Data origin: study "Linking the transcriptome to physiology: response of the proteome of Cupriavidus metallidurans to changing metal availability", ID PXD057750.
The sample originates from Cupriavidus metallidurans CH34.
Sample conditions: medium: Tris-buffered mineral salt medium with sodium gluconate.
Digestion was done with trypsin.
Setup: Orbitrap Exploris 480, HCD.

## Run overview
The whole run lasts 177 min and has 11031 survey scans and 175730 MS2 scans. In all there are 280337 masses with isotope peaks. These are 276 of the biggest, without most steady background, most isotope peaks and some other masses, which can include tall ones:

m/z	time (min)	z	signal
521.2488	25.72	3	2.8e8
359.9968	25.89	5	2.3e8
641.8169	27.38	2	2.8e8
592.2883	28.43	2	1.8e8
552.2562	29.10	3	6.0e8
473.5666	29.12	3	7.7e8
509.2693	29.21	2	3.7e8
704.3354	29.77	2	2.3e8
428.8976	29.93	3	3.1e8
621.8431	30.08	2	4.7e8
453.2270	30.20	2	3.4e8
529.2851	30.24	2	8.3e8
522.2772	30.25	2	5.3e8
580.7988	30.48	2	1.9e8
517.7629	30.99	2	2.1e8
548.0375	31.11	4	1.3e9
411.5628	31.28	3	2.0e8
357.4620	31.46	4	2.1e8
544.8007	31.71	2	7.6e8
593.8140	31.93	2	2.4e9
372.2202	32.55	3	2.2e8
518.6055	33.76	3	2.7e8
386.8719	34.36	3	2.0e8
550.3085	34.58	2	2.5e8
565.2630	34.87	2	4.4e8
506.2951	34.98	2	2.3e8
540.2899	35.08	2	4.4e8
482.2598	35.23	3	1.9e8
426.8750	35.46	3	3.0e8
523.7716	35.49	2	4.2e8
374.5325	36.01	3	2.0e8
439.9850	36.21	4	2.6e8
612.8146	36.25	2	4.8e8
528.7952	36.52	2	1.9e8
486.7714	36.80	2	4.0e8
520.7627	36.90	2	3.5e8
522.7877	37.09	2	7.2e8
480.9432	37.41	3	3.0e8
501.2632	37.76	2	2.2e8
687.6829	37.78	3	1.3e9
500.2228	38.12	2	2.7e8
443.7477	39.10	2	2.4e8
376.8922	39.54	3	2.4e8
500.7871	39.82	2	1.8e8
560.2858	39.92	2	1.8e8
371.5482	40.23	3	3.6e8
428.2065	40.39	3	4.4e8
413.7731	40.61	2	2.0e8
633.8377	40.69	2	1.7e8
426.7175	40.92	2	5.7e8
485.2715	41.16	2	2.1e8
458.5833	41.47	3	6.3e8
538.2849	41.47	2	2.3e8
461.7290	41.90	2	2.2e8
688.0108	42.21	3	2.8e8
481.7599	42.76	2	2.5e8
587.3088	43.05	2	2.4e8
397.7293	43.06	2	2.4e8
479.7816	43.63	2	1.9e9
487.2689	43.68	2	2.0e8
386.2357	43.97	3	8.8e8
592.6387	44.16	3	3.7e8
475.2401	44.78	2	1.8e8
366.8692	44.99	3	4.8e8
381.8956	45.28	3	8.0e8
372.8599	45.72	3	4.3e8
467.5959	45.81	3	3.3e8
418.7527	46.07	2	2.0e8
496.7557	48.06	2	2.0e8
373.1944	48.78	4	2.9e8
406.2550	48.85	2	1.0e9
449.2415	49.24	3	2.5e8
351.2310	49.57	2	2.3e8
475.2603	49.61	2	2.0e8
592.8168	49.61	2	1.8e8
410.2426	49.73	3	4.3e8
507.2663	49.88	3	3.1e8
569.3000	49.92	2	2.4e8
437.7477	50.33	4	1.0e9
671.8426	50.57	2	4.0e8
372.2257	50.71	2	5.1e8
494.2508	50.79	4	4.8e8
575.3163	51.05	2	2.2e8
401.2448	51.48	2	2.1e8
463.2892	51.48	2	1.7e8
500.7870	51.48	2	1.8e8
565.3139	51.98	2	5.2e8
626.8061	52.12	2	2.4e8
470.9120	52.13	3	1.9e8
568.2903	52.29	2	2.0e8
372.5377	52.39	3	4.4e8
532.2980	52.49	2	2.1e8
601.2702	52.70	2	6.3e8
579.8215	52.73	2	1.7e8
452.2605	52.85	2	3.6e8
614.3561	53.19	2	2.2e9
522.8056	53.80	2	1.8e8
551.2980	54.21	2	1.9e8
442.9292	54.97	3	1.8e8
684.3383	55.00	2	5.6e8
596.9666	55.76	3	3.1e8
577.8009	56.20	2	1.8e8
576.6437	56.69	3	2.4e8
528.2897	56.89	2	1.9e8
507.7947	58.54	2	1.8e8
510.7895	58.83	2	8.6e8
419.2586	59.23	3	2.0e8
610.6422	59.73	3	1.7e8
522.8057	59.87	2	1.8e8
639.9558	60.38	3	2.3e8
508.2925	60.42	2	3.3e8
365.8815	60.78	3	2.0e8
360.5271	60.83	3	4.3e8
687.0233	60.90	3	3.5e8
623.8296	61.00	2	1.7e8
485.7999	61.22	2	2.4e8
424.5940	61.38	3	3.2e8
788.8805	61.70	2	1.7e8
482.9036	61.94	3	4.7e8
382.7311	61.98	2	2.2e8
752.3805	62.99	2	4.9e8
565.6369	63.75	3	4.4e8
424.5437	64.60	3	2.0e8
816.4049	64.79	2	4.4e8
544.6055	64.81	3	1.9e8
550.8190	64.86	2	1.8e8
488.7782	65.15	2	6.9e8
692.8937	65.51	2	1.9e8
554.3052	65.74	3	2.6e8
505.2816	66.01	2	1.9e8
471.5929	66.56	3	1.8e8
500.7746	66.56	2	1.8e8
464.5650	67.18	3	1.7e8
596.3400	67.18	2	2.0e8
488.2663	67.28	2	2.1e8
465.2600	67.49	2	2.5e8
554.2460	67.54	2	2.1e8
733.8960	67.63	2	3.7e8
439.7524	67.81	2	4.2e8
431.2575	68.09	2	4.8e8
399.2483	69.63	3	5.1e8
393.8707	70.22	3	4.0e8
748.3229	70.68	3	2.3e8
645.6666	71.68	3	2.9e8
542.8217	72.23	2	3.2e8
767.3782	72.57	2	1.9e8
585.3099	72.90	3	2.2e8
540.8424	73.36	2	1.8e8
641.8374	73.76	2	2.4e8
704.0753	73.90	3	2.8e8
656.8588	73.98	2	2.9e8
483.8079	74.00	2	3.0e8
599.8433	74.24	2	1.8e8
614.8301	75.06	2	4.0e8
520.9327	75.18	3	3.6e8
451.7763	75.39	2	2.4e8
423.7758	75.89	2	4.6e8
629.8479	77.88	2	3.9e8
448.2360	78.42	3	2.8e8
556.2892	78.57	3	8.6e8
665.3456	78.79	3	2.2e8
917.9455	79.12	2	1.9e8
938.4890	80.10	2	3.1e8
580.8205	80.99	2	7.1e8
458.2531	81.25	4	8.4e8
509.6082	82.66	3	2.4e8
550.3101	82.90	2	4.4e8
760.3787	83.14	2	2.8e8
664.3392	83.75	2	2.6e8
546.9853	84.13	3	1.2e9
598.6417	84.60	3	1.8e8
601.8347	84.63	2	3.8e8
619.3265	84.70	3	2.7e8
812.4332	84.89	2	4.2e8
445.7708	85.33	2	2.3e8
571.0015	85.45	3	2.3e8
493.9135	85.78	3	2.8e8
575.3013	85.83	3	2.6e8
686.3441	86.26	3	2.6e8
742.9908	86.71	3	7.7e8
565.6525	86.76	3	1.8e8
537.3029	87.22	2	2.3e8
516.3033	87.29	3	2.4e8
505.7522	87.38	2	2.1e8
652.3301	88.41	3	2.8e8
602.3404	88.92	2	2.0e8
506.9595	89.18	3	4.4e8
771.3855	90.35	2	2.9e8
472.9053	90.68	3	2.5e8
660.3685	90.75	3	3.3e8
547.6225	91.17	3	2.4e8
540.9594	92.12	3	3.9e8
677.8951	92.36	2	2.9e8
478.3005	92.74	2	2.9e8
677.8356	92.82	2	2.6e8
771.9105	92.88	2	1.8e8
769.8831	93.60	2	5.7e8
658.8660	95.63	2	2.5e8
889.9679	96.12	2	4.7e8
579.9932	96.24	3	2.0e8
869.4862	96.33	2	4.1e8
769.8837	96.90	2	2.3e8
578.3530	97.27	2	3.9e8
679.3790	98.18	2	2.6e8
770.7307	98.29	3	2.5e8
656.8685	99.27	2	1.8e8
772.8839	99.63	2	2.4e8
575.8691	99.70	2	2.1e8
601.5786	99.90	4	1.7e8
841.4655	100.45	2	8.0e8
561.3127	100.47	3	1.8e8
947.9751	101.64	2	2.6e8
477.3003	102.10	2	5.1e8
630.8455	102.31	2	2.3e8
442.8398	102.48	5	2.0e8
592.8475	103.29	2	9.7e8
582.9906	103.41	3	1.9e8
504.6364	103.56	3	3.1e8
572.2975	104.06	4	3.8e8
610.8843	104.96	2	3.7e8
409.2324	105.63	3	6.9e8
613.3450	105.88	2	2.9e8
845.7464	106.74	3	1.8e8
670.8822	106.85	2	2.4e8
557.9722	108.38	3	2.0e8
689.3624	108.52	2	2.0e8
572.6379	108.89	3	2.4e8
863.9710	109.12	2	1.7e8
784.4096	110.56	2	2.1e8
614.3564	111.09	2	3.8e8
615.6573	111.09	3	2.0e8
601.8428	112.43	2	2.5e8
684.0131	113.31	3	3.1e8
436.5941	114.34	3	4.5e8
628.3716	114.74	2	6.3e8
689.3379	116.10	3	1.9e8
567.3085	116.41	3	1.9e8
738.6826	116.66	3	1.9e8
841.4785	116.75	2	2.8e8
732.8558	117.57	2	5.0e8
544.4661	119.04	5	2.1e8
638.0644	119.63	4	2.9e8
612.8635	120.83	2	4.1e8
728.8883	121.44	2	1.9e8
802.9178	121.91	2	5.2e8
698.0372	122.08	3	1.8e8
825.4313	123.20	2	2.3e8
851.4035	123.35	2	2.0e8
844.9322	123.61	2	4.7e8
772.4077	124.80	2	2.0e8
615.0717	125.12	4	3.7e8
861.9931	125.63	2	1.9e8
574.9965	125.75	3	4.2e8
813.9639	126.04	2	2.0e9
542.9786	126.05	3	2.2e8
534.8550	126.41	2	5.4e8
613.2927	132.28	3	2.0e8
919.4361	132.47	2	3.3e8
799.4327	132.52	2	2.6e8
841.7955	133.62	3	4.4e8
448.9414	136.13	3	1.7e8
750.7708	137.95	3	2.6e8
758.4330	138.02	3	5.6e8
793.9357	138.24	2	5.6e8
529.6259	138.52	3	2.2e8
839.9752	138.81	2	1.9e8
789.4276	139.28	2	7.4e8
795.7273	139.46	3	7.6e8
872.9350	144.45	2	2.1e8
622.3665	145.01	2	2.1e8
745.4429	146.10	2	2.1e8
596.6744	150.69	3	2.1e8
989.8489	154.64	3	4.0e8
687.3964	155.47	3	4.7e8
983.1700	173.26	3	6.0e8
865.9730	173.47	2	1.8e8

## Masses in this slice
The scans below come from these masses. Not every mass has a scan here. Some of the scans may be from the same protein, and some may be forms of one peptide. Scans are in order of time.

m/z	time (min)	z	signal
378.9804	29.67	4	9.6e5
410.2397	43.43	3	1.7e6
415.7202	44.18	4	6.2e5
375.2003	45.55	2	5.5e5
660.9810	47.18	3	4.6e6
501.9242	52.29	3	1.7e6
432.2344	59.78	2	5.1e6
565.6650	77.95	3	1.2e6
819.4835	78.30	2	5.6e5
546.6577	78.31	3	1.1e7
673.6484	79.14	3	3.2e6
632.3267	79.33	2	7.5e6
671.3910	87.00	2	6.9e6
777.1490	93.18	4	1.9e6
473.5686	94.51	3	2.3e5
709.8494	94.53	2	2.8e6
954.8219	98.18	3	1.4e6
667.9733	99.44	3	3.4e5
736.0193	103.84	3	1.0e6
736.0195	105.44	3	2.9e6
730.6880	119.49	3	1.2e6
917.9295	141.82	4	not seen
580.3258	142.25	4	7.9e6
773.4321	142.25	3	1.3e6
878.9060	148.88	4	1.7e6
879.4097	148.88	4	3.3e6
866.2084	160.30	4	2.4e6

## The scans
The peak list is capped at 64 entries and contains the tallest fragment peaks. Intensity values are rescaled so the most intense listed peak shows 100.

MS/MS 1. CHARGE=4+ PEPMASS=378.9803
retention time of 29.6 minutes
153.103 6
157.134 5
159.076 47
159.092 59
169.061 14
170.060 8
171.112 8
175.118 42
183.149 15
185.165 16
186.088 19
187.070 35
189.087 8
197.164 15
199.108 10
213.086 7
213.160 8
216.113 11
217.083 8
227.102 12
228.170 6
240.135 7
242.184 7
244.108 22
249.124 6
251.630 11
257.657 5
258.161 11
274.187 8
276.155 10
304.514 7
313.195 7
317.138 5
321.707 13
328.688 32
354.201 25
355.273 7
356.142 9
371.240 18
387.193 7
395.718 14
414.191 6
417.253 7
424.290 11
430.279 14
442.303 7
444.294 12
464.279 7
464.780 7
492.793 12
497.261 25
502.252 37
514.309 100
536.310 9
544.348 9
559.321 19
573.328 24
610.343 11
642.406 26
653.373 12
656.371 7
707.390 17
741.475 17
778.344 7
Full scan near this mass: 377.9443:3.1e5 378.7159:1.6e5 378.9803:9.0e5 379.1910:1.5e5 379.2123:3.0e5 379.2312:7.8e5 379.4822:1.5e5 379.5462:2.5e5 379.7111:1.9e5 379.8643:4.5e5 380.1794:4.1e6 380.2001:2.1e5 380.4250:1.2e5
Matches:
1. KILSSGWVKPNKR [confident]
Source protein: DNA topoisomerase (topB, Q1LHD5)
Explained peaks:
159.09 → imm(W)
175.12 → y1
242.18 → b2
257.66 → y4(2+)
313.20 → y5-17(2+)
321.71 → y5(2+)
355.27 → b3
371.24 → y6(2+)
417.25 → y3
424.29 → b4-18
442.30 → b4
464.28 → y7(2+)
464.78 → y7(2+) iso1
492.79 → y8(2+)
514.31 → y4
536.31 → y9(2+)
642.41 → y5
741.48 → y6

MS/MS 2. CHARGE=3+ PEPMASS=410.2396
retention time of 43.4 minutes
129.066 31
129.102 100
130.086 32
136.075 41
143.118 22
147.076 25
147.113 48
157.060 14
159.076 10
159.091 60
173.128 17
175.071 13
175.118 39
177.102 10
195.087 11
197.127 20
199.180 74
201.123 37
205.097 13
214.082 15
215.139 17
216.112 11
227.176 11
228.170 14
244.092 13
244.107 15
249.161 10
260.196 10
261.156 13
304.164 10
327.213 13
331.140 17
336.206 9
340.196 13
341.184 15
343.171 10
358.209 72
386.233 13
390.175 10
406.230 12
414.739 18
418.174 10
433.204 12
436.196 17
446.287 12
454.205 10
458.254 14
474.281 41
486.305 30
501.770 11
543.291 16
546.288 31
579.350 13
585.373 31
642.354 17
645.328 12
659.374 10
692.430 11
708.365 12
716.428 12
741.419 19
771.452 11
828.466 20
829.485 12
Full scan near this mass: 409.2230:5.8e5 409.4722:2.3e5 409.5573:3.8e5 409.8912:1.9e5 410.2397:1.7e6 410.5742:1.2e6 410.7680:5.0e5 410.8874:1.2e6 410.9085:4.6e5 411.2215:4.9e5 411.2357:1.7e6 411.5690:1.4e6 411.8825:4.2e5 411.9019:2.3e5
Matches:
1. ILSSGWVKPNK [confident]
Source protein: DNA topoisomerase (topB, Q1LHD5)
Explained peaks:
129.10 → y1-18
130.09 → y1-17
147.11 → y1
159.09 → imm(W)
199.18 → a2
227.18 → b2
261.16 → y2
331.14 → int SGW
340.20 → y3-18
341.18 → y3-17
358.21 → y3
386.23 → y6(2+)
406.23 → y7-17(2+)
414.74 → y7(2+)
418.17 → int SSGW
458.25 → b5
486.31 → y4
501.77 → y9(2+)
585.37 → y5
771.45 → y6
828.47 → y7
Probable second peptide in the scan: HGSATLILERE [z=3] - b2 195.09, y2 304.16, y3 433.20, b5 454.21, y4 546.29, y5 659.37

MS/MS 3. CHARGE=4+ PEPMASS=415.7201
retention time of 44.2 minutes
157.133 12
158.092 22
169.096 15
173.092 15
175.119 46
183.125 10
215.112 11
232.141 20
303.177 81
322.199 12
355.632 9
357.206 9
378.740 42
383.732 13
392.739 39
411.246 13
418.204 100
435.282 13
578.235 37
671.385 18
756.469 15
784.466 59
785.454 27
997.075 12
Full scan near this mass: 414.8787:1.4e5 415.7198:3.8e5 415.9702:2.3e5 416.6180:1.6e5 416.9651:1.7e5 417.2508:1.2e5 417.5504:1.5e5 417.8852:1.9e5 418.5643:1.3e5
Matches:
1. RKDVTALINAC(+57.02)DAGR [confident]
Source protein: DNA topoisomerase (topB, Q1LHD5)
Explained peaks:
158.09 → y1-17
173.09 → int TA
175.12 → y1
215.11 → y2-17
232.14 → y2
303.18 → y3
383.73 → b7-18(2+)
392.74 → b7(2+)
418.20 → y4
578.24 → y5
671.39 → b6
756.47 → a7
784.47 → b7

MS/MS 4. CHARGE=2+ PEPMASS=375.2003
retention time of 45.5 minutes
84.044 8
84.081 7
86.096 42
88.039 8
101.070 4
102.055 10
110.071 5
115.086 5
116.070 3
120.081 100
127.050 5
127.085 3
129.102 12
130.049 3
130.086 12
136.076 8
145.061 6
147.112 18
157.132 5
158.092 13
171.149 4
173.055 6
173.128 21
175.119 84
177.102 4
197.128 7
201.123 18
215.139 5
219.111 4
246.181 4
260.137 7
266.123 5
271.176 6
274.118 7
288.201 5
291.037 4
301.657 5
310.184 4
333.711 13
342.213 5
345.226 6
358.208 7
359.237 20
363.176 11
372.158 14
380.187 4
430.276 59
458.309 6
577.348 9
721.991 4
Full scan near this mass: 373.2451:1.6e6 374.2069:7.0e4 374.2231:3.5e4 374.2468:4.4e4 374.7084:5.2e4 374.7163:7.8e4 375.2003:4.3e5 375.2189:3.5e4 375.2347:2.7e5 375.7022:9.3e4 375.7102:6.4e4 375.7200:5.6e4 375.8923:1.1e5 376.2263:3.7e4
Matches:
1. DGFAALR [fairly confident]
Source protein: DNA topoisomerase (topB, Q1LHD5)
Explained peaks:
86.10 → imm(L/I)
88.04 → a1
120.08 → imm(F)
145.06 → a2
158.09 → y1-17
173.06 → b2
175.12 → y1
219.11 → int FA
271.18 → y2-17
288.20 → y2
342.21 → y3-17
359.24 → y3
430.28 → y4
577.35 → y5

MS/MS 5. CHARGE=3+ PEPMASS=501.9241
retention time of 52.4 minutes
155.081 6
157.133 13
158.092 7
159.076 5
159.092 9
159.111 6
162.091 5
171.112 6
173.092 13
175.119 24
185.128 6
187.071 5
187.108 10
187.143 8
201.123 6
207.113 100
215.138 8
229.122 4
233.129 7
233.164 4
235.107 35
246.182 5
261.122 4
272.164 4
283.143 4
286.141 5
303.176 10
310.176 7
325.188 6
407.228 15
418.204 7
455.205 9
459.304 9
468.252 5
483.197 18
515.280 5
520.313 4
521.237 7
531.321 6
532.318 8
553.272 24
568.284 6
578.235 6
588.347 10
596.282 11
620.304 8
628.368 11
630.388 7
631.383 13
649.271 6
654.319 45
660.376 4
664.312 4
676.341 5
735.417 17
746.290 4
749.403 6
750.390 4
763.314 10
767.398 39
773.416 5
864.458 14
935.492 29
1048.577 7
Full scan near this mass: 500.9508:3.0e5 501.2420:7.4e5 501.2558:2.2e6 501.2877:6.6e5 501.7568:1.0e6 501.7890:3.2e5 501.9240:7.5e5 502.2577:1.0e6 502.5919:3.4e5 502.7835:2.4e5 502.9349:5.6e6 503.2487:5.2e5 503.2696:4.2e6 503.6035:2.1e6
Relative to scan 3, the neutral mass is about 156.10 Da lighter. Shared peaks include scan 3's y1, y3, y4 and y5. Shifted by that mass: that scan's b6 to 515.28 (b5 here), b7 to 628.37 (b6 here).
Matches:
1. KDVTALINAC(+57.02)DAGR [fairly confident]
Source protein: DNA topoisomerase (topB, Q1LHD5)
Explained peaks:
158.09 → y1-17
175.12 → y1
303.18 → y3
325.19 → b3-18
418.20 → y4
515.28 → b5
578.24 → y5
628.37 → b6
649.27 → y6
746.29 → y7-17
763.31 → y7

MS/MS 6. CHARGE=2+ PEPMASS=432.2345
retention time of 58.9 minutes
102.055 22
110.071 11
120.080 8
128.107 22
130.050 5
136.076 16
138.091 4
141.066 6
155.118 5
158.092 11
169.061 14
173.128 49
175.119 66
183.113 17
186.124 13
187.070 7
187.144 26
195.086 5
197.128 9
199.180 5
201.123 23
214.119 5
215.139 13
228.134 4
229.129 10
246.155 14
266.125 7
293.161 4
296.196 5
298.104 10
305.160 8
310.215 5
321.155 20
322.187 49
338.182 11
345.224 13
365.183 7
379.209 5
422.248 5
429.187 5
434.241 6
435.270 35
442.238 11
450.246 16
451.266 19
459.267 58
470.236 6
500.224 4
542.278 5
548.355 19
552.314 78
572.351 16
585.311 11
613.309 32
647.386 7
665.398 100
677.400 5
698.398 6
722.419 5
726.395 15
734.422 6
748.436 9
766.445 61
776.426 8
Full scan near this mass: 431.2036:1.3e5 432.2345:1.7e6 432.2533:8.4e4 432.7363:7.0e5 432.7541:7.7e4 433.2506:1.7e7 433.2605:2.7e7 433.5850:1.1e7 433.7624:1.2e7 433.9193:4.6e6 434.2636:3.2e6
Matches:
1. EGELIFR [confident]
Source protein: DNA topoisomerase (topB, Q1LHD5)
Explained peaks:
102.06 → a1
120.08 → imm(F)
158.09 → y1-17
169.06 → b2-18
175.12 → y1
187.07 → b2
298.10 → b3-18
305.16 → y2-17
322.19 → y2
435.27 → y3
542.28 → b5
548.36 → y4
677.40 → y5
734.42 → y6

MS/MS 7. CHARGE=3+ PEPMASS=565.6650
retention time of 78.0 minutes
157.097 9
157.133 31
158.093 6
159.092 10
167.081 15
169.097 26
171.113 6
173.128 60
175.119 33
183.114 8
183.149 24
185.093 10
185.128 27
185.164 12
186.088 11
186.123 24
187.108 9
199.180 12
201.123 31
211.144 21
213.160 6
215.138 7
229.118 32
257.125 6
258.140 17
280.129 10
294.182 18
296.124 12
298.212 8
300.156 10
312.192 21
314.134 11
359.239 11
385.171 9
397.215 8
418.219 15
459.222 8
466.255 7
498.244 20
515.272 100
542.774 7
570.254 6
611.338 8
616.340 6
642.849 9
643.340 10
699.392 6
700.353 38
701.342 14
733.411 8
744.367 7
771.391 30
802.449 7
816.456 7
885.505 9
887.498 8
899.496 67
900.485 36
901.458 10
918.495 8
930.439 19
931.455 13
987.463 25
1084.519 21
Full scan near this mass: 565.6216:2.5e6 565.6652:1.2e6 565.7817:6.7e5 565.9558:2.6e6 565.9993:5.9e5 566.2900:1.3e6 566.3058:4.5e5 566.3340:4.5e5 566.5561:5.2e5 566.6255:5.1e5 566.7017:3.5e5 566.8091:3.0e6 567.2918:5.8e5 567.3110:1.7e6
Matches:
1. ALIIAEK(+57.02)PSVAADIAR [leaning]
Source protein: DNA topoisomerase (topB, Q1LHD5), if the peptide is right
Explained peaks:
157.13 → a2
158.09 → y1-17
175.12 → y1
185.13 → b2
298.21 → b3
300.16 → int ADI
359.24 → y3
616.34 → y6
642.85 → y12(2+)
699.39 → y13(2+)
802.45 → y8
899.50 → y9

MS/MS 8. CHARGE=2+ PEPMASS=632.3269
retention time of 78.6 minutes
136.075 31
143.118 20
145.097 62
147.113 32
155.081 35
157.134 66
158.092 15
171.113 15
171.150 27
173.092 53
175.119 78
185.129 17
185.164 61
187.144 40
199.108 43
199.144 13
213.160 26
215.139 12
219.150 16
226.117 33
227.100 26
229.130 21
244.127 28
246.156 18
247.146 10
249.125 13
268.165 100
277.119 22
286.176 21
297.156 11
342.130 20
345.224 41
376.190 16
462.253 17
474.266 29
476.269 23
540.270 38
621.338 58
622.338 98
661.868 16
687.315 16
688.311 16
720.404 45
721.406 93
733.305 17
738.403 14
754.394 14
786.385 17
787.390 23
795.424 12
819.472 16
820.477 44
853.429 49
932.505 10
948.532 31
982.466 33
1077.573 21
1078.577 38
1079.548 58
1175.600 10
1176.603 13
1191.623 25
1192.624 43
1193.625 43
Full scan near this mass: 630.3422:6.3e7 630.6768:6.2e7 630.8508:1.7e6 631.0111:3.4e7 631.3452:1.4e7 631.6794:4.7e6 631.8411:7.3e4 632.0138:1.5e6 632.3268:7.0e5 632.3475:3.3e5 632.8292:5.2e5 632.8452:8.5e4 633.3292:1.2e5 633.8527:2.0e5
Matches:
1. ALPEDYLDTVK [confident]
Source protein: DNA topoisomerase (topB, Q1LHD5)
Explained peaks:
136.08 → imm(Y)
147.11 → y1
157.13 → a2
185.13 → b2
462.25 → y4
540.27 → y9(2+)
720.40 → y6-18
738.40 → y6
853.43 → y7
982.47 → y8
1175.60 → y10-17
1176.60 → y10-17 iso1
1192.62 → y10
1193.63 → y10 iso1

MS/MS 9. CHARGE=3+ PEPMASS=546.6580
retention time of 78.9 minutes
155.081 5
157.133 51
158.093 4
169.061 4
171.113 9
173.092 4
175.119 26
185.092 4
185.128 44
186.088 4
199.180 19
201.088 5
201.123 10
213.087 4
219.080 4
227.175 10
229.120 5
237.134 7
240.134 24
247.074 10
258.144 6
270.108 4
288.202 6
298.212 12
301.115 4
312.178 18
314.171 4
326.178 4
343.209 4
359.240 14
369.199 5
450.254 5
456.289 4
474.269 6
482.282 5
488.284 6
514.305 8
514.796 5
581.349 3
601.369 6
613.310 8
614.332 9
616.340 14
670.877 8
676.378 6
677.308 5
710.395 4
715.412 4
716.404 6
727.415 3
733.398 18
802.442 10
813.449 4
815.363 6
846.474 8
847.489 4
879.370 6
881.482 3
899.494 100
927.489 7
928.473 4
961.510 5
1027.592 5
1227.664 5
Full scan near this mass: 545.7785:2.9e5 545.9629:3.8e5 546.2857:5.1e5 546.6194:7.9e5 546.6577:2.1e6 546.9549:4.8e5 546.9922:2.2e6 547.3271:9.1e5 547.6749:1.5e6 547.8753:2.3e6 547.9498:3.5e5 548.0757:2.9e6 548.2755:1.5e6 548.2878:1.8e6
Matches:
1. ALIIAEKPSVAADIAR [confident]
Source protein: DNA topoisomerase (topB, Q1LHD5)
Explained peaks:
157.13 → a2
158.09 → y1-17
171.11 → int VA
173.09 → int AE-28
175.12 → y1
185.09 → int PS
185.13 → b2
199.18 → int LI-28
201.09 → int AE
227.18 → int LI
229.12 → y4-17(2+)
240.13 → int EK-18
258.14 → int EK
298.21 → b3
314.17 → int IAE
359.24 → y3
450.25 → y9(2+)
474.27 → y4
514.31 → y10(2+)
614.33 → y12(2+)
616.34 → y6
670.88 → y13(2+)
715.41 → y7
727.42 → y14(2+)
802.44 → y8
881.48 → y9-18
899.49 → y9
1027.59 → y10
1227.66 → y12
Probable second peptide in the scan: LEDRDWIEVIGHR [z=3] - y2 312.18, y3 369.20, y4 482.28, y5 581.35, y6 710.40, b6 815.36

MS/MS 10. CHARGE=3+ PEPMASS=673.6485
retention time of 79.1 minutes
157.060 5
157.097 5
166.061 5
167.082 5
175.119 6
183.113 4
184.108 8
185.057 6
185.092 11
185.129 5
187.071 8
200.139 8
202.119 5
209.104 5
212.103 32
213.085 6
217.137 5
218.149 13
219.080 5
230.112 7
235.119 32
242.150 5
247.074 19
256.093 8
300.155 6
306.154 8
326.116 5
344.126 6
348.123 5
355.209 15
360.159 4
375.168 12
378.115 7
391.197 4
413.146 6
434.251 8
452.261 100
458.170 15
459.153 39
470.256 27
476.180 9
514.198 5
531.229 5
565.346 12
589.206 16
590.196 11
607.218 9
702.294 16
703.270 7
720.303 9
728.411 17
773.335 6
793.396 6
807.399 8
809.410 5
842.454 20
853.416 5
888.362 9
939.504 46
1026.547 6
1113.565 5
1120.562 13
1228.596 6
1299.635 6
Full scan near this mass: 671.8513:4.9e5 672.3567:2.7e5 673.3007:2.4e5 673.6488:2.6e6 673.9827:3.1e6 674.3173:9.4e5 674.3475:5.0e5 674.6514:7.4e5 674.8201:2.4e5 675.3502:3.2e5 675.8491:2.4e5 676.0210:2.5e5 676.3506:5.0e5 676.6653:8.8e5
Matches:
1. QTMDMLADSSPNYLPHAK [confident]
Source protein: DNA topoisomerase (topB, Q1LHD5)
Explained peaks:
157.10 → int SP-28
167.08 → int SP-18
185.09 → int SP
185.13 → int LA
187.07 → int AD
200.14 → y2-18
202.12 → a2
209.10 → int HA
212.10 → b2-18
213.09 → b2-17
218.15 → y2
219.08 → int MD-28
230.11 → b2
235.12 → int PH
247.07 → int MD
300.16 → int LAD
306.15 → int PHA
344.13 → b3-17
348.12 → int TMD
355.21 → y3
360.16 → int DML
375.17 → int PNY
378.12 → int MDM
391.20 → int NYL
434.25 → y4-18
452.26 → y4
458.17 → b4-18
459.15 → b4-17
470.26 → y8(2+)
476.18 → b4
565.35 → y5
589.21 → b5-18
590.20 → b5-17
607.22 → b5
702.29 → b6-18
703.27 → b6-17
720.30 → b6
728.41 → y6
773.34 → b7-18
842.45 → y7
888.36 → b8-18
939.50 → y8
1026.55 → y9
1113.57 → y10
1228.60 → y11
1299.64 → y12

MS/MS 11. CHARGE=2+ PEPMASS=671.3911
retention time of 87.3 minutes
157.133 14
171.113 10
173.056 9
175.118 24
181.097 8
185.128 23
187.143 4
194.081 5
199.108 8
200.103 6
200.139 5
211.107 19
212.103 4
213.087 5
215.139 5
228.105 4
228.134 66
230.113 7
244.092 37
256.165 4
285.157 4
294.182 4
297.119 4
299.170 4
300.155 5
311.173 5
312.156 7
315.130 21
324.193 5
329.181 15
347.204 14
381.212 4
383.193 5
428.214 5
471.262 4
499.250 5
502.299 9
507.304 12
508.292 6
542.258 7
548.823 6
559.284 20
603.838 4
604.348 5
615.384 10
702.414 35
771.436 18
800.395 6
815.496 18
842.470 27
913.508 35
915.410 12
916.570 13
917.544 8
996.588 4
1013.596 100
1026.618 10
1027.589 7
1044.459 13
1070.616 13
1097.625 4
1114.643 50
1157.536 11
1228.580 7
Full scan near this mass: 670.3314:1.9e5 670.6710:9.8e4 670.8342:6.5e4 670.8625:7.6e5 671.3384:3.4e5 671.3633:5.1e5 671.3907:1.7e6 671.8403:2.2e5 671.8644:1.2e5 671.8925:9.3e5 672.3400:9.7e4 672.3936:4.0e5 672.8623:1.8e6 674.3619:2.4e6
Matches:
1. VQTPTLSIVVER [confident]
Source protein: DNA topoisomerase (topB, Q1LHD5)
Explained peaks:
171.11 → int TP-28
175.12 → y1
181.10 → int TP-18
187.14 → int TL-28
199.11 → int TP
200.14 → a2
211.11 → b2-17
212.10 → int QT-18
215.14 → int TL
228.13 → b2
230.11 → int QT
300.16 → int TPT
311.17 → b3-18
312.16 → b3-17
329.18 → b3
502.30 → y4
507.30 → y9(2+)
548.82 → y10-18(2+)
615.38 → y5
702.41 → y6
815.50 → y7
1013.60 → y9
1097.63 → y10-17
1114.64 → y10
Probable second peptide in the scan: DGAALAAVLPDTAR [z=2] - b2 173.06, b3 244.09, b4 315.13, y3 347.20, b5 428.21, b6 499.25, y5 559.28, y7 771.44, y8 842.47, y9 913.51

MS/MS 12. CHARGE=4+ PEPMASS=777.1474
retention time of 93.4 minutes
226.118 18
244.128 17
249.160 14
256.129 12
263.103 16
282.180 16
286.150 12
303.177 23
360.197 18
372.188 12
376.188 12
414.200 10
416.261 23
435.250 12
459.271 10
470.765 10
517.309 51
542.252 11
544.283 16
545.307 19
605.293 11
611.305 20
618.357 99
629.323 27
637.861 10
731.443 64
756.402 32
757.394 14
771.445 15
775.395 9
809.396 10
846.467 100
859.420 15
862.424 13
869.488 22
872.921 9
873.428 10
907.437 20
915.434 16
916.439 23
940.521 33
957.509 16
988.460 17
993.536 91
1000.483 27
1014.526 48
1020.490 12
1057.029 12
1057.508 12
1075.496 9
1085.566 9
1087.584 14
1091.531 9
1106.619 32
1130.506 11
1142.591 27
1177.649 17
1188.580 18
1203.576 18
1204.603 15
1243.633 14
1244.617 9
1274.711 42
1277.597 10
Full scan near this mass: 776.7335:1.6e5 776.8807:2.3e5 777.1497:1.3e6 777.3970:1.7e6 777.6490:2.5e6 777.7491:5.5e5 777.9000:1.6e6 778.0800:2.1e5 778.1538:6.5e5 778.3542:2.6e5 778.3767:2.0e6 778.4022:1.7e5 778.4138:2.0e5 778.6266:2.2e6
Matches:
1. DKQGTVTEESKPSTQQSPALFDLTTLQR [confident]
Source protein: DNA topoisomerase (topB, Q1LHD5)
Explained peaks:
226.12 → b2-18
244.13 → b2
256.13 → int SPA
263.10 → int FD
282.18 → int PAL
286.15 → y2-17
303.18 → y2
372.19 → b3
376.19 → int LFD
414.20 → int PSTQ
416.26 → y3
517.31 → y4
545.31 → y9-17(2+)
618.36 → y5
629.32 → b6
637.86 → y11(2+)
731.44 → y6
846.47 → y7
859.42 → b8
872.92 → b16(2+)
873.43 → b16(2+) iso1
907.44 → b17-18(2+)
916.44 → b17(2+)
988.46 → b9
993.54 → y8
1000.48 → b19(2+)
1057.03 → b20(2+)
1075.50 → b10
1106.62 → y9
1177.65 → y10
1203.58 → b11
1244.62 → b23(2+)
1274.71 → y11
Probable second peptide in the scan: RAELASAGIAFTGAGGEAQLVANR [z=3] - y3 360.20, y4 459.27, b8 756.40, y7 771.45, b9 869.49, b10 940.52, y9 957.51, y11 1085.57, b11 1087.58, y12 1142.59, y13 1243.63

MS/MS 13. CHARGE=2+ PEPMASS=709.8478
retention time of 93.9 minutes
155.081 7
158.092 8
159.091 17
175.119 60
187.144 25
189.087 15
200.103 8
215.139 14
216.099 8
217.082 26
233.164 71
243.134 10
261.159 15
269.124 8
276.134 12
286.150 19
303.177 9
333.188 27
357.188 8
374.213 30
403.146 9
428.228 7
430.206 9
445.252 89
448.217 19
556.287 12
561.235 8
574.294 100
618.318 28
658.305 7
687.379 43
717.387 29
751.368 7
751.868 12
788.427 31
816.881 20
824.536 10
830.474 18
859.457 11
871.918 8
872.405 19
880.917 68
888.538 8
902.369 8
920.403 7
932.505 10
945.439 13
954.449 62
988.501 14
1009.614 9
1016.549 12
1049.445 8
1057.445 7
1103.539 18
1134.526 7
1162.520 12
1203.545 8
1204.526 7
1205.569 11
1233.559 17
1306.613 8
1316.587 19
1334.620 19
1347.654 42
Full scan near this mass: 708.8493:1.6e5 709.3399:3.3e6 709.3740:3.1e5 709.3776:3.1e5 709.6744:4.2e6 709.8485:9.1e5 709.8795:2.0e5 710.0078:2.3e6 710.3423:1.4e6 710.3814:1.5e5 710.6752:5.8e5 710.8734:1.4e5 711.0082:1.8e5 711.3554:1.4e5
Matches:
1. SEADWLVGIN(+0.98)GTR [confident]
Source protein: DNA topoisomerase (topB, Q1LHD5)
Explained peaks:
158.09 → y1-17
159.09 → imm(W)
175.12 → y1
189.09 → a2
217.08 → b2
333.19 → y3
403.15 → b4
430.21 → y4-18
448.22 → y4
618.32 → y6
717.39 → y7
830.47 → y8
1016.55 → y9

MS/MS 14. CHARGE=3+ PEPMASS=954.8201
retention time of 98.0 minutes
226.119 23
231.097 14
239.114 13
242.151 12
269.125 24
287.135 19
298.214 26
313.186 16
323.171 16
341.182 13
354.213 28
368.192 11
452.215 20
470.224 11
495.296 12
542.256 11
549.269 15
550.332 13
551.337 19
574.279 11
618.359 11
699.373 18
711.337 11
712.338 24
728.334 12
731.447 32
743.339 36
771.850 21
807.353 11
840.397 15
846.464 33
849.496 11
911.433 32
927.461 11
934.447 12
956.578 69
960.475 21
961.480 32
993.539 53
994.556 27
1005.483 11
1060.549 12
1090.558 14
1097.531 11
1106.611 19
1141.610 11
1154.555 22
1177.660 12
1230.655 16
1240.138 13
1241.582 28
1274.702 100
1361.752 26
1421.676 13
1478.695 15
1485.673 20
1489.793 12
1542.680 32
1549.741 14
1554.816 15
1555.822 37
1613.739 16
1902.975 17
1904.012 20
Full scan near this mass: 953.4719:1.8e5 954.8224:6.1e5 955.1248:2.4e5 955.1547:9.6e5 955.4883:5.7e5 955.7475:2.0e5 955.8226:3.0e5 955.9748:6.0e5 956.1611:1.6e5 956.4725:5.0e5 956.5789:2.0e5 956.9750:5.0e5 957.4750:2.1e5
Against scan 12, this peptide measures about 243.12 Da lighter. The peaks in common include that scan's y5, y6, y7, y8, y9, y10 and y11. Shifted by that mass: that scan's b11 to 960.48 (b9 here).
Matches:
1. QGTVTEESKPSTQQSPALFDLTTLQR [fairly confident]
Source protein: DNA topoisomerase (topB, Q1LHD5)
Explained peaks:
269.13 → b3-18
287.14 → b3
313.19 → int SKP
368.19 → b4-18
470.22 → b5-17
542.26 → int PSTQQ
618.36 → y5
731.45 → y6
846.46 → y7
960.48 → b9
993.54 → y8
1106.61 → y9
1177.66 → y10
1274.70 → y11
1361.75 → y12
1489.79 → y13
1902.98 → y17

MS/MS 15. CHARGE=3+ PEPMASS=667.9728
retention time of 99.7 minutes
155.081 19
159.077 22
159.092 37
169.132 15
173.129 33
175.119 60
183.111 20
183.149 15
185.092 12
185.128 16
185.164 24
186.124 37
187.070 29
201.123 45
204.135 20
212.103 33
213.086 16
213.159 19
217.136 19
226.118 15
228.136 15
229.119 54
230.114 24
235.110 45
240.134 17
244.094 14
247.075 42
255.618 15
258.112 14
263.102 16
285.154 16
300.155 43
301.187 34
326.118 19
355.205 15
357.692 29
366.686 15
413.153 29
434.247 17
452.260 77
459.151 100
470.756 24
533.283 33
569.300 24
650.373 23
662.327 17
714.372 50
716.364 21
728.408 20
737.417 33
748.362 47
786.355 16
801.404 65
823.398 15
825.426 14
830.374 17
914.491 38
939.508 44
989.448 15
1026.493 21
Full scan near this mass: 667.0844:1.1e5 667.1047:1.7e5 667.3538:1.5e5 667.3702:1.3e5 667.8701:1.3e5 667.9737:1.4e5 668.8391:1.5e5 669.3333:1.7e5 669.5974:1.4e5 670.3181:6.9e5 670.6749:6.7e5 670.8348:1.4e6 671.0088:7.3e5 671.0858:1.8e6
Compared with scan 10, the neutral mass is about 17.03 Da lighter. The peaks in common include that scan's y3, y4, y6 and y8. Moved by the same mass: that scan's b2 to 213.09, b4 to 459.15.
Matches:
1. (-17.03)-QTMDMLADSSPNYLPHAK [fairly confident]
Source protein: DNA topoisomerase (topB, Q1LHD5)
Explained peaks:
185.09 → a2
201.12 → y2-17
213.09 → b2
300.16 → int LAD
326.12 → b3-18
355.21 → y3
434.25 → y4-18
452.26 → y4
459.15 → b4
728.41 → y6
825.43 → y7-17
939.51 → y8

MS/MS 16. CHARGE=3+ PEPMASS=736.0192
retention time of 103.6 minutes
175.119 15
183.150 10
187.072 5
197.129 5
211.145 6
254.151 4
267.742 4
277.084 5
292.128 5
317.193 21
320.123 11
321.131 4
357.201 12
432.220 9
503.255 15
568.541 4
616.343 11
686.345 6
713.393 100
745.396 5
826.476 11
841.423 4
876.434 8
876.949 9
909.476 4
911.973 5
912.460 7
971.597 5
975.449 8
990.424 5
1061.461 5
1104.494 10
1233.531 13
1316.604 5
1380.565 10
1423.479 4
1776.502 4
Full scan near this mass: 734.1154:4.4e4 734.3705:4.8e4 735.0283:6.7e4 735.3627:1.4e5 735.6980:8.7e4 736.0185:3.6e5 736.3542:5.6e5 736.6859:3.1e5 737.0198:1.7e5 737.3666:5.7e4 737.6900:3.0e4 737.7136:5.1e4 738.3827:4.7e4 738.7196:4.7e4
Matches:
1. DGFAALREDEEM(+15.99)LPLADAAR [confident]
Source protein: DNA topoisomerase (topB, Q1LHD5)
Explained peaks:
175.12 → y1
183.15 → int LP-28
187.07 → int AD
211.15 → int LP
277.08 → int EM(+15.99)
292.13 → a3
317.19 → y3
320.12 → b3
357.20 → y7(2+)
432.22 → y4
503.26 → y5
616.34 → y6
713.39 → y7
826.48 → y8
975.45 → b9
1104.49 → b10
1233.53 → b11
1380.57 → b12

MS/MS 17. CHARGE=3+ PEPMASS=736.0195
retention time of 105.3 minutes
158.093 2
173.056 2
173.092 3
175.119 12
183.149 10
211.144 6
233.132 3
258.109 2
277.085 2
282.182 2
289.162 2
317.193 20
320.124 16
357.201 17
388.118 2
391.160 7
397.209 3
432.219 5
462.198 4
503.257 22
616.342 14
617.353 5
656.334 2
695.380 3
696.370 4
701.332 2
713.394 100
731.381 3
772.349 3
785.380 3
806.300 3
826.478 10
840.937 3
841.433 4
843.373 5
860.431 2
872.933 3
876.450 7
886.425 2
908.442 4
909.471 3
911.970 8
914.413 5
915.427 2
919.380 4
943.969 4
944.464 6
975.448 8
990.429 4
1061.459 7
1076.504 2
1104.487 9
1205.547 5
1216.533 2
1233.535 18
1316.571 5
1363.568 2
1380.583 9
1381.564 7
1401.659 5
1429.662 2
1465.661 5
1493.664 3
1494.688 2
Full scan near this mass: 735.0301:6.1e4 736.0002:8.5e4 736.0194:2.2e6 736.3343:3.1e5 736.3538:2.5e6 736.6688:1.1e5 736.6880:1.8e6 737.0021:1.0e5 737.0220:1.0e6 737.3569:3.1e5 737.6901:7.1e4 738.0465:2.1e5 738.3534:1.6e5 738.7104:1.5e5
Same precursor as scan 16, but 2 min later. Shared peaks include scan 16's y1, y3, y4, y5, y6, y7, y7(2+) and y8.
Matches:
1. DGFAALREDEEM(+15.99)LPLADAAR [confident]
Source protein: DNA topoisomerase (topB, Q1LHD5)
Explained peaks:
158.09 → y1-17
173.06 → b2
175.12 → y1
183.15 → int LP-28
211.14 → int LP
258.11 → int ADA
277.09 → int EM(+15.99)
282.18 → int PLA
317.19 → y3
320.12 → b3
357.20 → y7(2+)
391.16 → b4
397.21 → int PLAD
432.22 → y4
462.20 → b5
503.26 → y5
616.34 → y6
695.38 → y7-18
696.37 → y7-17
713.39 → y7
731.38 → b7
826.48 → y8
840.94 → y15-64(2+)
841.43 → y15-64(2+) iso1
860.43 → b8
872.93 → y15(2+)
876.45 → y16-64(2+)
908.44 → y16(2+)
911.97 → y17-64(2+)
943.97 → y17(2+)
944.46 → y17(2+) iso1
975.45 → b9
1076.50 → a10
1104.49 → b10
1205.55 → a11
1233.54 → b11
1316.57 → b12-64
1380.58 → b12
1429.66 → b13-64
1465.66 → a13
1493.66 → b13

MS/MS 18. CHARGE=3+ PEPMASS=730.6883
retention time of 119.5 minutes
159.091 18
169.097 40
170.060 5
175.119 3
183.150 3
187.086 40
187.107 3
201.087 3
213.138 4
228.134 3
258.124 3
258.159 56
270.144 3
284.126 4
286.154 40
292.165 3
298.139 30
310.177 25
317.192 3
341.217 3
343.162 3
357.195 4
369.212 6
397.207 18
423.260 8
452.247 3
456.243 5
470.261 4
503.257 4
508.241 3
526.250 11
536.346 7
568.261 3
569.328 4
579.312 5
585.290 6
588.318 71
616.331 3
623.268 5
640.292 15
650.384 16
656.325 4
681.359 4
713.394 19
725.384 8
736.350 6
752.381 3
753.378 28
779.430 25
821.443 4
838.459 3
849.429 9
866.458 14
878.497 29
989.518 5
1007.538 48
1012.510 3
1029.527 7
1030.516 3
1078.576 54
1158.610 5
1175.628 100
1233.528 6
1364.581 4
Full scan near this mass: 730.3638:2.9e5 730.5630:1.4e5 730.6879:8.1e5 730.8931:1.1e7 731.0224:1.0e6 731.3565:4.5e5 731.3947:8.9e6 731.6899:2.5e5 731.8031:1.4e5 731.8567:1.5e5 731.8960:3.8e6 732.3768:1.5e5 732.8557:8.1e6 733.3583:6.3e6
Relative to scan 16, the neutral mass is about 15.99 Da lighter. Shared peaks include that scan's b11, y1, y3, y5, y6, y7 and y7(2+). Moved by the same mass: scan 16's b12 to 1364.58.
Matches:
1. DGFAALREDEEMLPLADAAR [fairly confident]
Source protein: DNA topoisomerase (topB, Q1LHD5)
Explained peaks:
175.12 → y1
317.19 → y3
357.20 → y7(2+)
470.26 → y9-18(2+)
503.26 → y5
616.33 → y6
713.39 → y7
1233.53 → b11
1364.58 → b12
Probable second peptide in the scan: VWPAEVENLLYK [z=2] - b2 286.15, y2 310.18, y3 423.26, y4 536.35, y5 650.38, y6 779.43, y7 878.50, y8 1007.54, y9 1078.58, y10 1175.63

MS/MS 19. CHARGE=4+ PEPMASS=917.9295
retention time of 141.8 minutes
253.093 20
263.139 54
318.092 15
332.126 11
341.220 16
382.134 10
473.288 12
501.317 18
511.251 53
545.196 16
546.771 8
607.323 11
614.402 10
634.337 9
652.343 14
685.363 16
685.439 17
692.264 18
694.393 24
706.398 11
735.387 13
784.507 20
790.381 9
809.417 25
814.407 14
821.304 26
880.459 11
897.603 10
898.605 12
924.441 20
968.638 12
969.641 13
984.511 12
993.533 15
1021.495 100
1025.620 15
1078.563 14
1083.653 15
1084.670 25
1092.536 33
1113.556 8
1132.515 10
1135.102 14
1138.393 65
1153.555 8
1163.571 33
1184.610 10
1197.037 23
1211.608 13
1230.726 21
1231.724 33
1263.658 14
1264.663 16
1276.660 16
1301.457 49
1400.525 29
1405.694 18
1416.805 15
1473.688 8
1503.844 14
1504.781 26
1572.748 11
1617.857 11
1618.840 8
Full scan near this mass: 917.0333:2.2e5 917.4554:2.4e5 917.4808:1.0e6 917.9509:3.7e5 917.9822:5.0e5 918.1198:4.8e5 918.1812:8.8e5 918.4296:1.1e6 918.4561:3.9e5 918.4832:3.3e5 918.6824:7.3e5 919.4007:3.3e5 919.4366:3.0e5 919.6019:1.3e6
Matches:
1. HDEYFESDDYVLSSAVGHLVEIAAPDDYEVKR [confident]
Source protein: DNA topoisomerase (topB, Q1LHD5)
Explained peaks:
253.09 → b2
263.14 → int YV
318.09 → int SDD
382.13 → b3
511.25 → y8(2+)
545.20 → b4
546.77 → y9(2+)
692.26 → b5
694.39 → y5
809.42 → y6
821.30 → b6
924.44 → y7
1021.50 → y8
1078.56 → y20(2+)
1092.54 → y9
1132.52 → b20(2+)
1135.10 → y21(2+)
1138.39 → b9
1163.57 → y10
1184.61 → y22(2+)
1197.04 → b21(2+)
1276.66 → y11
1301.46 → b10
1400.53 → b11
1405.69 → y12
1504.78 → y13
1617.86 → y14
Probable second peptide in the scan: MAESGQFDALVALGAVVR [z=2] - b3 332.13, y5 501.32, y6 614.40, y7 685.44, y8 784.51, y11 1083.65, y12 1230.73

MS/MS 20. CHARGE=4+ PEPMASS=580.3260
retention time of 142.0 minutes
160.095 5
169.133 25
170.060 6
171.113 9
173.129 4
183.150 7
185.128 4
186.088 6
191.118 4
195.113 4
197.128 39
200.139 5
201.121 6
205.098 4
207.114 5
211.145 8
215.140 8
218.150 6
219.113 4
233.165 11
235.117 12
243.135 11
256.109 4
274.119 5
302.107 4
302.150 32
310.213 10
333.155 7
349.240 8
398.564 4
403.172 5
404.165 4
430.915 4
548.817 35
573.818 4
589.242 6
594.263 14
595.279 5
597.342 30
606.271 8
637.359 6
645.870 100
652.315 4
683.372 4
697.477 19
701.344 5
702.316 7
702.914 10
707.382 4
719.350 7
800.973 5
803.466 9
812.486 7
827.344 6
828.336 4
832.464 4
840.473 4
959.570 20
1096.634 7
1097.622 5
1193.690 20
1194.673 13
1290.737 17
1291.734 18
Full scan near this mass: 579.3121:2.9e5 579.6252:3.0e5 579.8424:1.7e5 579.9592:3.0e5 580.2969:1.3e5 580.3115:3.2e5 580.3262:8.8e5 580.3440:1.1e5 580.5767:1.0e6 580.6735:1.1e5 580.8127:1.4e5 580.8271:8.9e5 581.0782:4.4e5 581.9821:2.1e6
Matches:
1. WSFANLPVIPPHFDLRPIAK [confident]
Source protein: DNA topoisomerase (topB, Q1LHD5)
Explained peaks:
169.13 → int PV-28
183.15 → int LP-28
185.13 → int IA
186.09 → int AN
191.12 → int FA-28
195.11 → int PP
197.13 → int PV
200.14 → y2-18
201.12 → y2-17
211.15 → int LP
218.15 → y2
219.11 → int FA
233.17 → y6(3+)
256.11 → b2-18
274.12 → b2
310.21 → int LPV
333.16 → int FAN
349.24 → y6(2+)
398.56 → y10(3+)
403.17 → b3-18
430.92 → y11(3+)
548.82 → y9(2+)
589.24 → b5-17
594.26 → int PPHFD
597.34 → y10(2+)
606.27 → b5
637.36 → y11-17(2+)
645.87 → y11(2+)
697.48 → y6
701.34 → b6-18
702.32 → b6-17
719.35 → b6
959.57 → y8
1096.63 → y9
1193.69 → y10
1290.74 → y11
1291.73 → y11 iso1

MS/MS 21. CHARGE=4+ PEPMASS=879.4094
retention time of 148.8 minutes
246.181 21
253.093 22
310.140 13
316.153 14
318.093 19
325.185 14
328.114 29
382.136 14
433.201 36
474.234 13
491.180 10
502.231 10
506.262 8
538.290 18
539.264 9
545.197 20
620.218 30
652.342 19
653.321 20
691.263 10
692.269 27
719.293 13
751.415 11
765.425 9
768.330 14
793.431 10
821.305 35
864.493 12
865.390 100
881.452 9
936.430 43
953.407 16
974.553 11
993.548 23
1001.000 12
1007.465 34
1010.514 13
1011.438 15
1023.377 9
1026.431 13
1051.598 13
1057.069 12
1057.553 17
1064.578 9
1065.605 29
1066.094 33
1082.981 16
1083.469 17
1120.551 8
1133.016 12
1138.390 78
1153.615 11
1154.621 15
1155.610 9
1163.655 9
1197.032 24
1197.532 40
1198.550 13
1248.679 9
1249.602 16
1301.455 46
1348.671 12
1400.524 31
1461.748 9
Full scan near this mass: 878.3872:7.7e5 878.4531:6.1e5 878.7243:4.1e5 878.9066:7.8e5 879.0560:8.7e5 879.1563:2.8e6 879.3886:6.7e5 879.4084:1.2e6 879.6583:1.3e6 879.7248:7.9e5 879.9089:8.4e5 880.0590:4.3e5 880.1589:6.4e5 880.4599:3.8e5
Matches:
1. HDEYFESDDYVLSSAVGHLVEIAAPDDYEVK with an M+2 precursor [confident]
Source protein: DNA topoisomerase (topB, Q1LHD5)
Explained peaks:
246.18 → y2
253.09 → b2
318.09 → int SDD
328.11 → int PDD
382.14 → b3
433.20 → y7(2+)
491.18 → int PDDY
538.29 → y4
545.20 → b4
620.22 → int PDDYE
653.32 → y5
692.27 → b5
719.29 → int PDDYEV
768.33 → y6
821.31 → b6
865.39 → y7
936.43 → y8
1007.47 → y9
1023.38 → b8
1026.43 → b18(2+)
1082.98 → b19(2+)
1120.55 → y10
1138.39 → b9
1197.03 → b21(2+)
1197.53 → b21(2+) iso1
1249.60 → y11
1301.46 → b10
1348.67 → y12
1400.52 → b11
1461.75 → y13

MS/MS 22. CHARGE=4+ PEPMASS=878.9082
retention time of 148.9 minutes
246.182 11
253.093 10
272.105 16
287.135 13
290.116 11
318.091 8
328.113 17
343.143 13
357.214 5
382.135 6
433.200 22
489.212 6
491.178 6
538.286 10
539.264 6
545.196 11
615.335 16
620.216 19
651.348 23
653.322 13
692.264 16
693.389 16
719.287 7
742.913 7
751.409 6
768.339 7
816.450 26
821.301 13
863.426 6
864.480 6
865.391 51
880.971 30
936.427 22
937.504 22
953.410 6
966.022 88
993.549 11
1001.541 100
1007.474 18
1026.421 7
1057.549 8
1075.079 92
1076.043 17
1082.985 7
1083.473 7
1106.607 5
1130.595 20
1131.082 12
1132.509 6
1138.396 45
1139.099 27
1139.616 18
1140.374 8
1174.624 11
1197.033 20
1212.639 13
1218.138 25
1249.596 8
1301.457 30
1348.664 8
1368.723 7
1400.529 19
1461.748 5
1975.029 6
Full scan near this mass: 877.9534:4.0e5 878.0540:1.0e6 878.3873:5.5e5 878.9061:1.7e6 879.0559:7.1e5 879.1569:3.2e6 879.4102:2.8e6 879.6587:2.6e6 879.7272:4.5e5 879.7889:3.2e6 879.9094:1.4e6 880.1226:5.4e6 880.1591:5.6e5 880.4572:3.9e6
Relative to scan 19, this peptide measures about 156.09 Da lighter. The peaks in common include scan 19's b4, b5, b6, b9, b10, b11, b20(2+) and b21(2+). Shifted by that mass, divided by the ion's charge: that scan's y6 to 653.32 (y5 here), y7 to 768.34 (y6 here), y8 to 865.39 (y7 here), y8(2+) to 433.20 (y7(2+) here), y10 to 1007.47 (y9 here).
Matches:
1. HDEYFESDDYVLSSAVGHLVEIAAPDDYEVK [confident]
Source protein: DNA topoisomerase (topB, Q1LHD5)
Explained peaks:
246.18 → y2
253.09 → b2
318.09 → int SDD
328.11 → int PDD
357.21 → y3-18
382.14 → b3
433.20 → y7(2+)
491.18 → int PDDY
538.29 → y4
545.20 → b4
620.22 → int PDDYE
653.32 → y5
692.26 → b5
719.29 → int PDDYEV
768.34 → y6
821.30 → b6
865.39 → y7
936.43 → y8
1007.47 → y9
1026.42 → b18(2+)
1082.99 → b19(2+)
1132.51 → b20(2+)
1138.40 → b9
1197.03 → b21(2+)
1249.60 → y11
1301.46 → b10
1348.66 → y12
1400.53 → b11
1461.75 → y13

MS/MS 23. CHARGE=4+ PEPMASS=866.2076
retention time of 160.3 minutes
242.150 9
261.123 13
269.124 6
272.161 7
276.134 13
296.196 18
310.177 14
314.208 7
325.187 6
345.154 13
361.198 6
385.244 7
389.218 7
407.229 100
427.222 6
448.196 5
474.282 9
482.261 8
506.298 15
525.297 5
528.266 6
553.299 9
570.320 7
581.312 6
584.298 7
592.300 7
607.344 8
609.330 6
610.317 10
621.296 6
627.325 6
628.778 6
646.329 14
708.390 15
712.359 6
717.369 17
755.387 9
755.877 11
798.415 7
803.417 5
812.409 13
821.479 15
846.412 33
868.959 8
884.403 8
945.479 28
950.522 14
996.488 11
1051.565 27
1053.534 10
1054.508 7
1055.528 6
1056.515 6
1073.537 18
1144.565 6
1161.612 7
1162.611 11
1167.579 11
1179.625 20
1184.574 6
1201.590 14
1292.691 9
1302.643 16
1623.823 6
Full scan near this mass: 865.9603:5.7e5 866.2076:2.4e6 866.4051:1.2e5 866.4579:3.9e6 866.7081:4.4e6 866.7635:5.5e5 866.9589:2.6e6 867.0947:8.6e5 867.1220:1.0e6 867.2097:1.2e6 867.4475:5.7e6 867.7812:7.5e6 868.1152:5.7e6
Matches: no reliable match
Part of the spectrum fits: IVDNATGEVLTALTQQVEAGDIWR [z=3] - y2 361.20, y3 474.28, y5 646.33, y6 717.37, y7 846.41, y8 945.48, y9 1073.54, y10 1201.59, y11 1302.64

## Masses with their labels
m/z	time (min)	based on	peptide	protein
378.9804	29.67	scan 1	KILSSGWVKPNKR	topB
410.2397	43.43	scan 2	ILSSGWVKPNK	topB
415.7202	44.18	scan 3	RKDVTALINAC(+57.02)DAGR	topB
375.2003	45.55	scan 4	DGFAALR	topB
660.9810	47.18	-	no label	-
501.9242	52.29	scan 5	KDVTALINAC(+57.02)DAGR	topB
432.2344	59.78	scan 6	EGELIFR	topB
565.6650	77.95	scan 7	ALIIAEK(+57.02)PSVAADIAR (uncertain)	topB, if the peptide is right
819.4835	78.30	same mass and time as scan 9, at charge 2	ALIIAEKPSVAADIAR	topB
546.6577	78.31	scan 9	ALIIAEKPSVAADIAR	topB
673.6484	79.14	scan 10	QTMDMLADSSPNYLPHAK	topB
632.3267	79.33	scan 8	ALPEDYLDTVK	topB
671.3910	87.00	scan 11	VQTPTLSIVVER	topB
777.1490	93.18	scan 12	DKQGTVTEESKPSTQQSPALFDLTTLQR	topB
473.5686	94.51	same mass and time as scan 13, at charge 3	SEADWLVGIN(+0.98)GTR	topB
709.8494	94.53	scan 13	SEADWLVGIN(+0.98)GTR	topB
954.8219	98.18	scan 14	QGTVTEESKPSTQQSPALFDLTTLQR	topB
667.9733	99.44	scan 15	(-17.03)-QTMDMLADSSPNYLPHAK	topB
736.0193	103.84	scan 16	DGFAALREDEEM(+15.99)LPLADAAR	topB
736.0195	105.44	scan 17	DGFAALREDEEM(+15.99)LPLADAAR	topB
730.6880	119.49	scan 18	DGFAALREDEEMLPLADAAR	topB
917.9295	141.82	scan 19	HDEYFESDDYVLSSAVGHLVEIAAPDDYEVKR	topB
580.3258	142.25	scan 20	WSFANLPVIPPHFDLRPIAK	topB
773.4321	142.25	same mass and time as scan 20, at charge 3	WSFANLPVIPPHFDLRPIAK	topB
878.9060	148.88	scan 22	HDEYFESDDYVLSSAVGHLVEIAAPDDYEVK	topB
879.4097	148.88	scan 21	HDEYFESDDYVLSSAVGHLVEIAAPDDYEVK with an M+2 precursor	topB
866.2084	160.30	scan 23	no label	-

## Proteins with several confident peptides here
- Scans 1, 2, 3, 4, 5, 6, 8, 9, 10, 11, 12, 13, 14, 15, 16, 17, 18, 19, 20, 21 and 22: 17 peptides of DNA topoisomerase (topB, Q1LHD5). These scans cover residues 4-19, 27-58, 61-80, 94-115, 142-161, 164-176, 196-207, 271-298 and 334-375 of its 891 residues. Scan 7 may belong here too.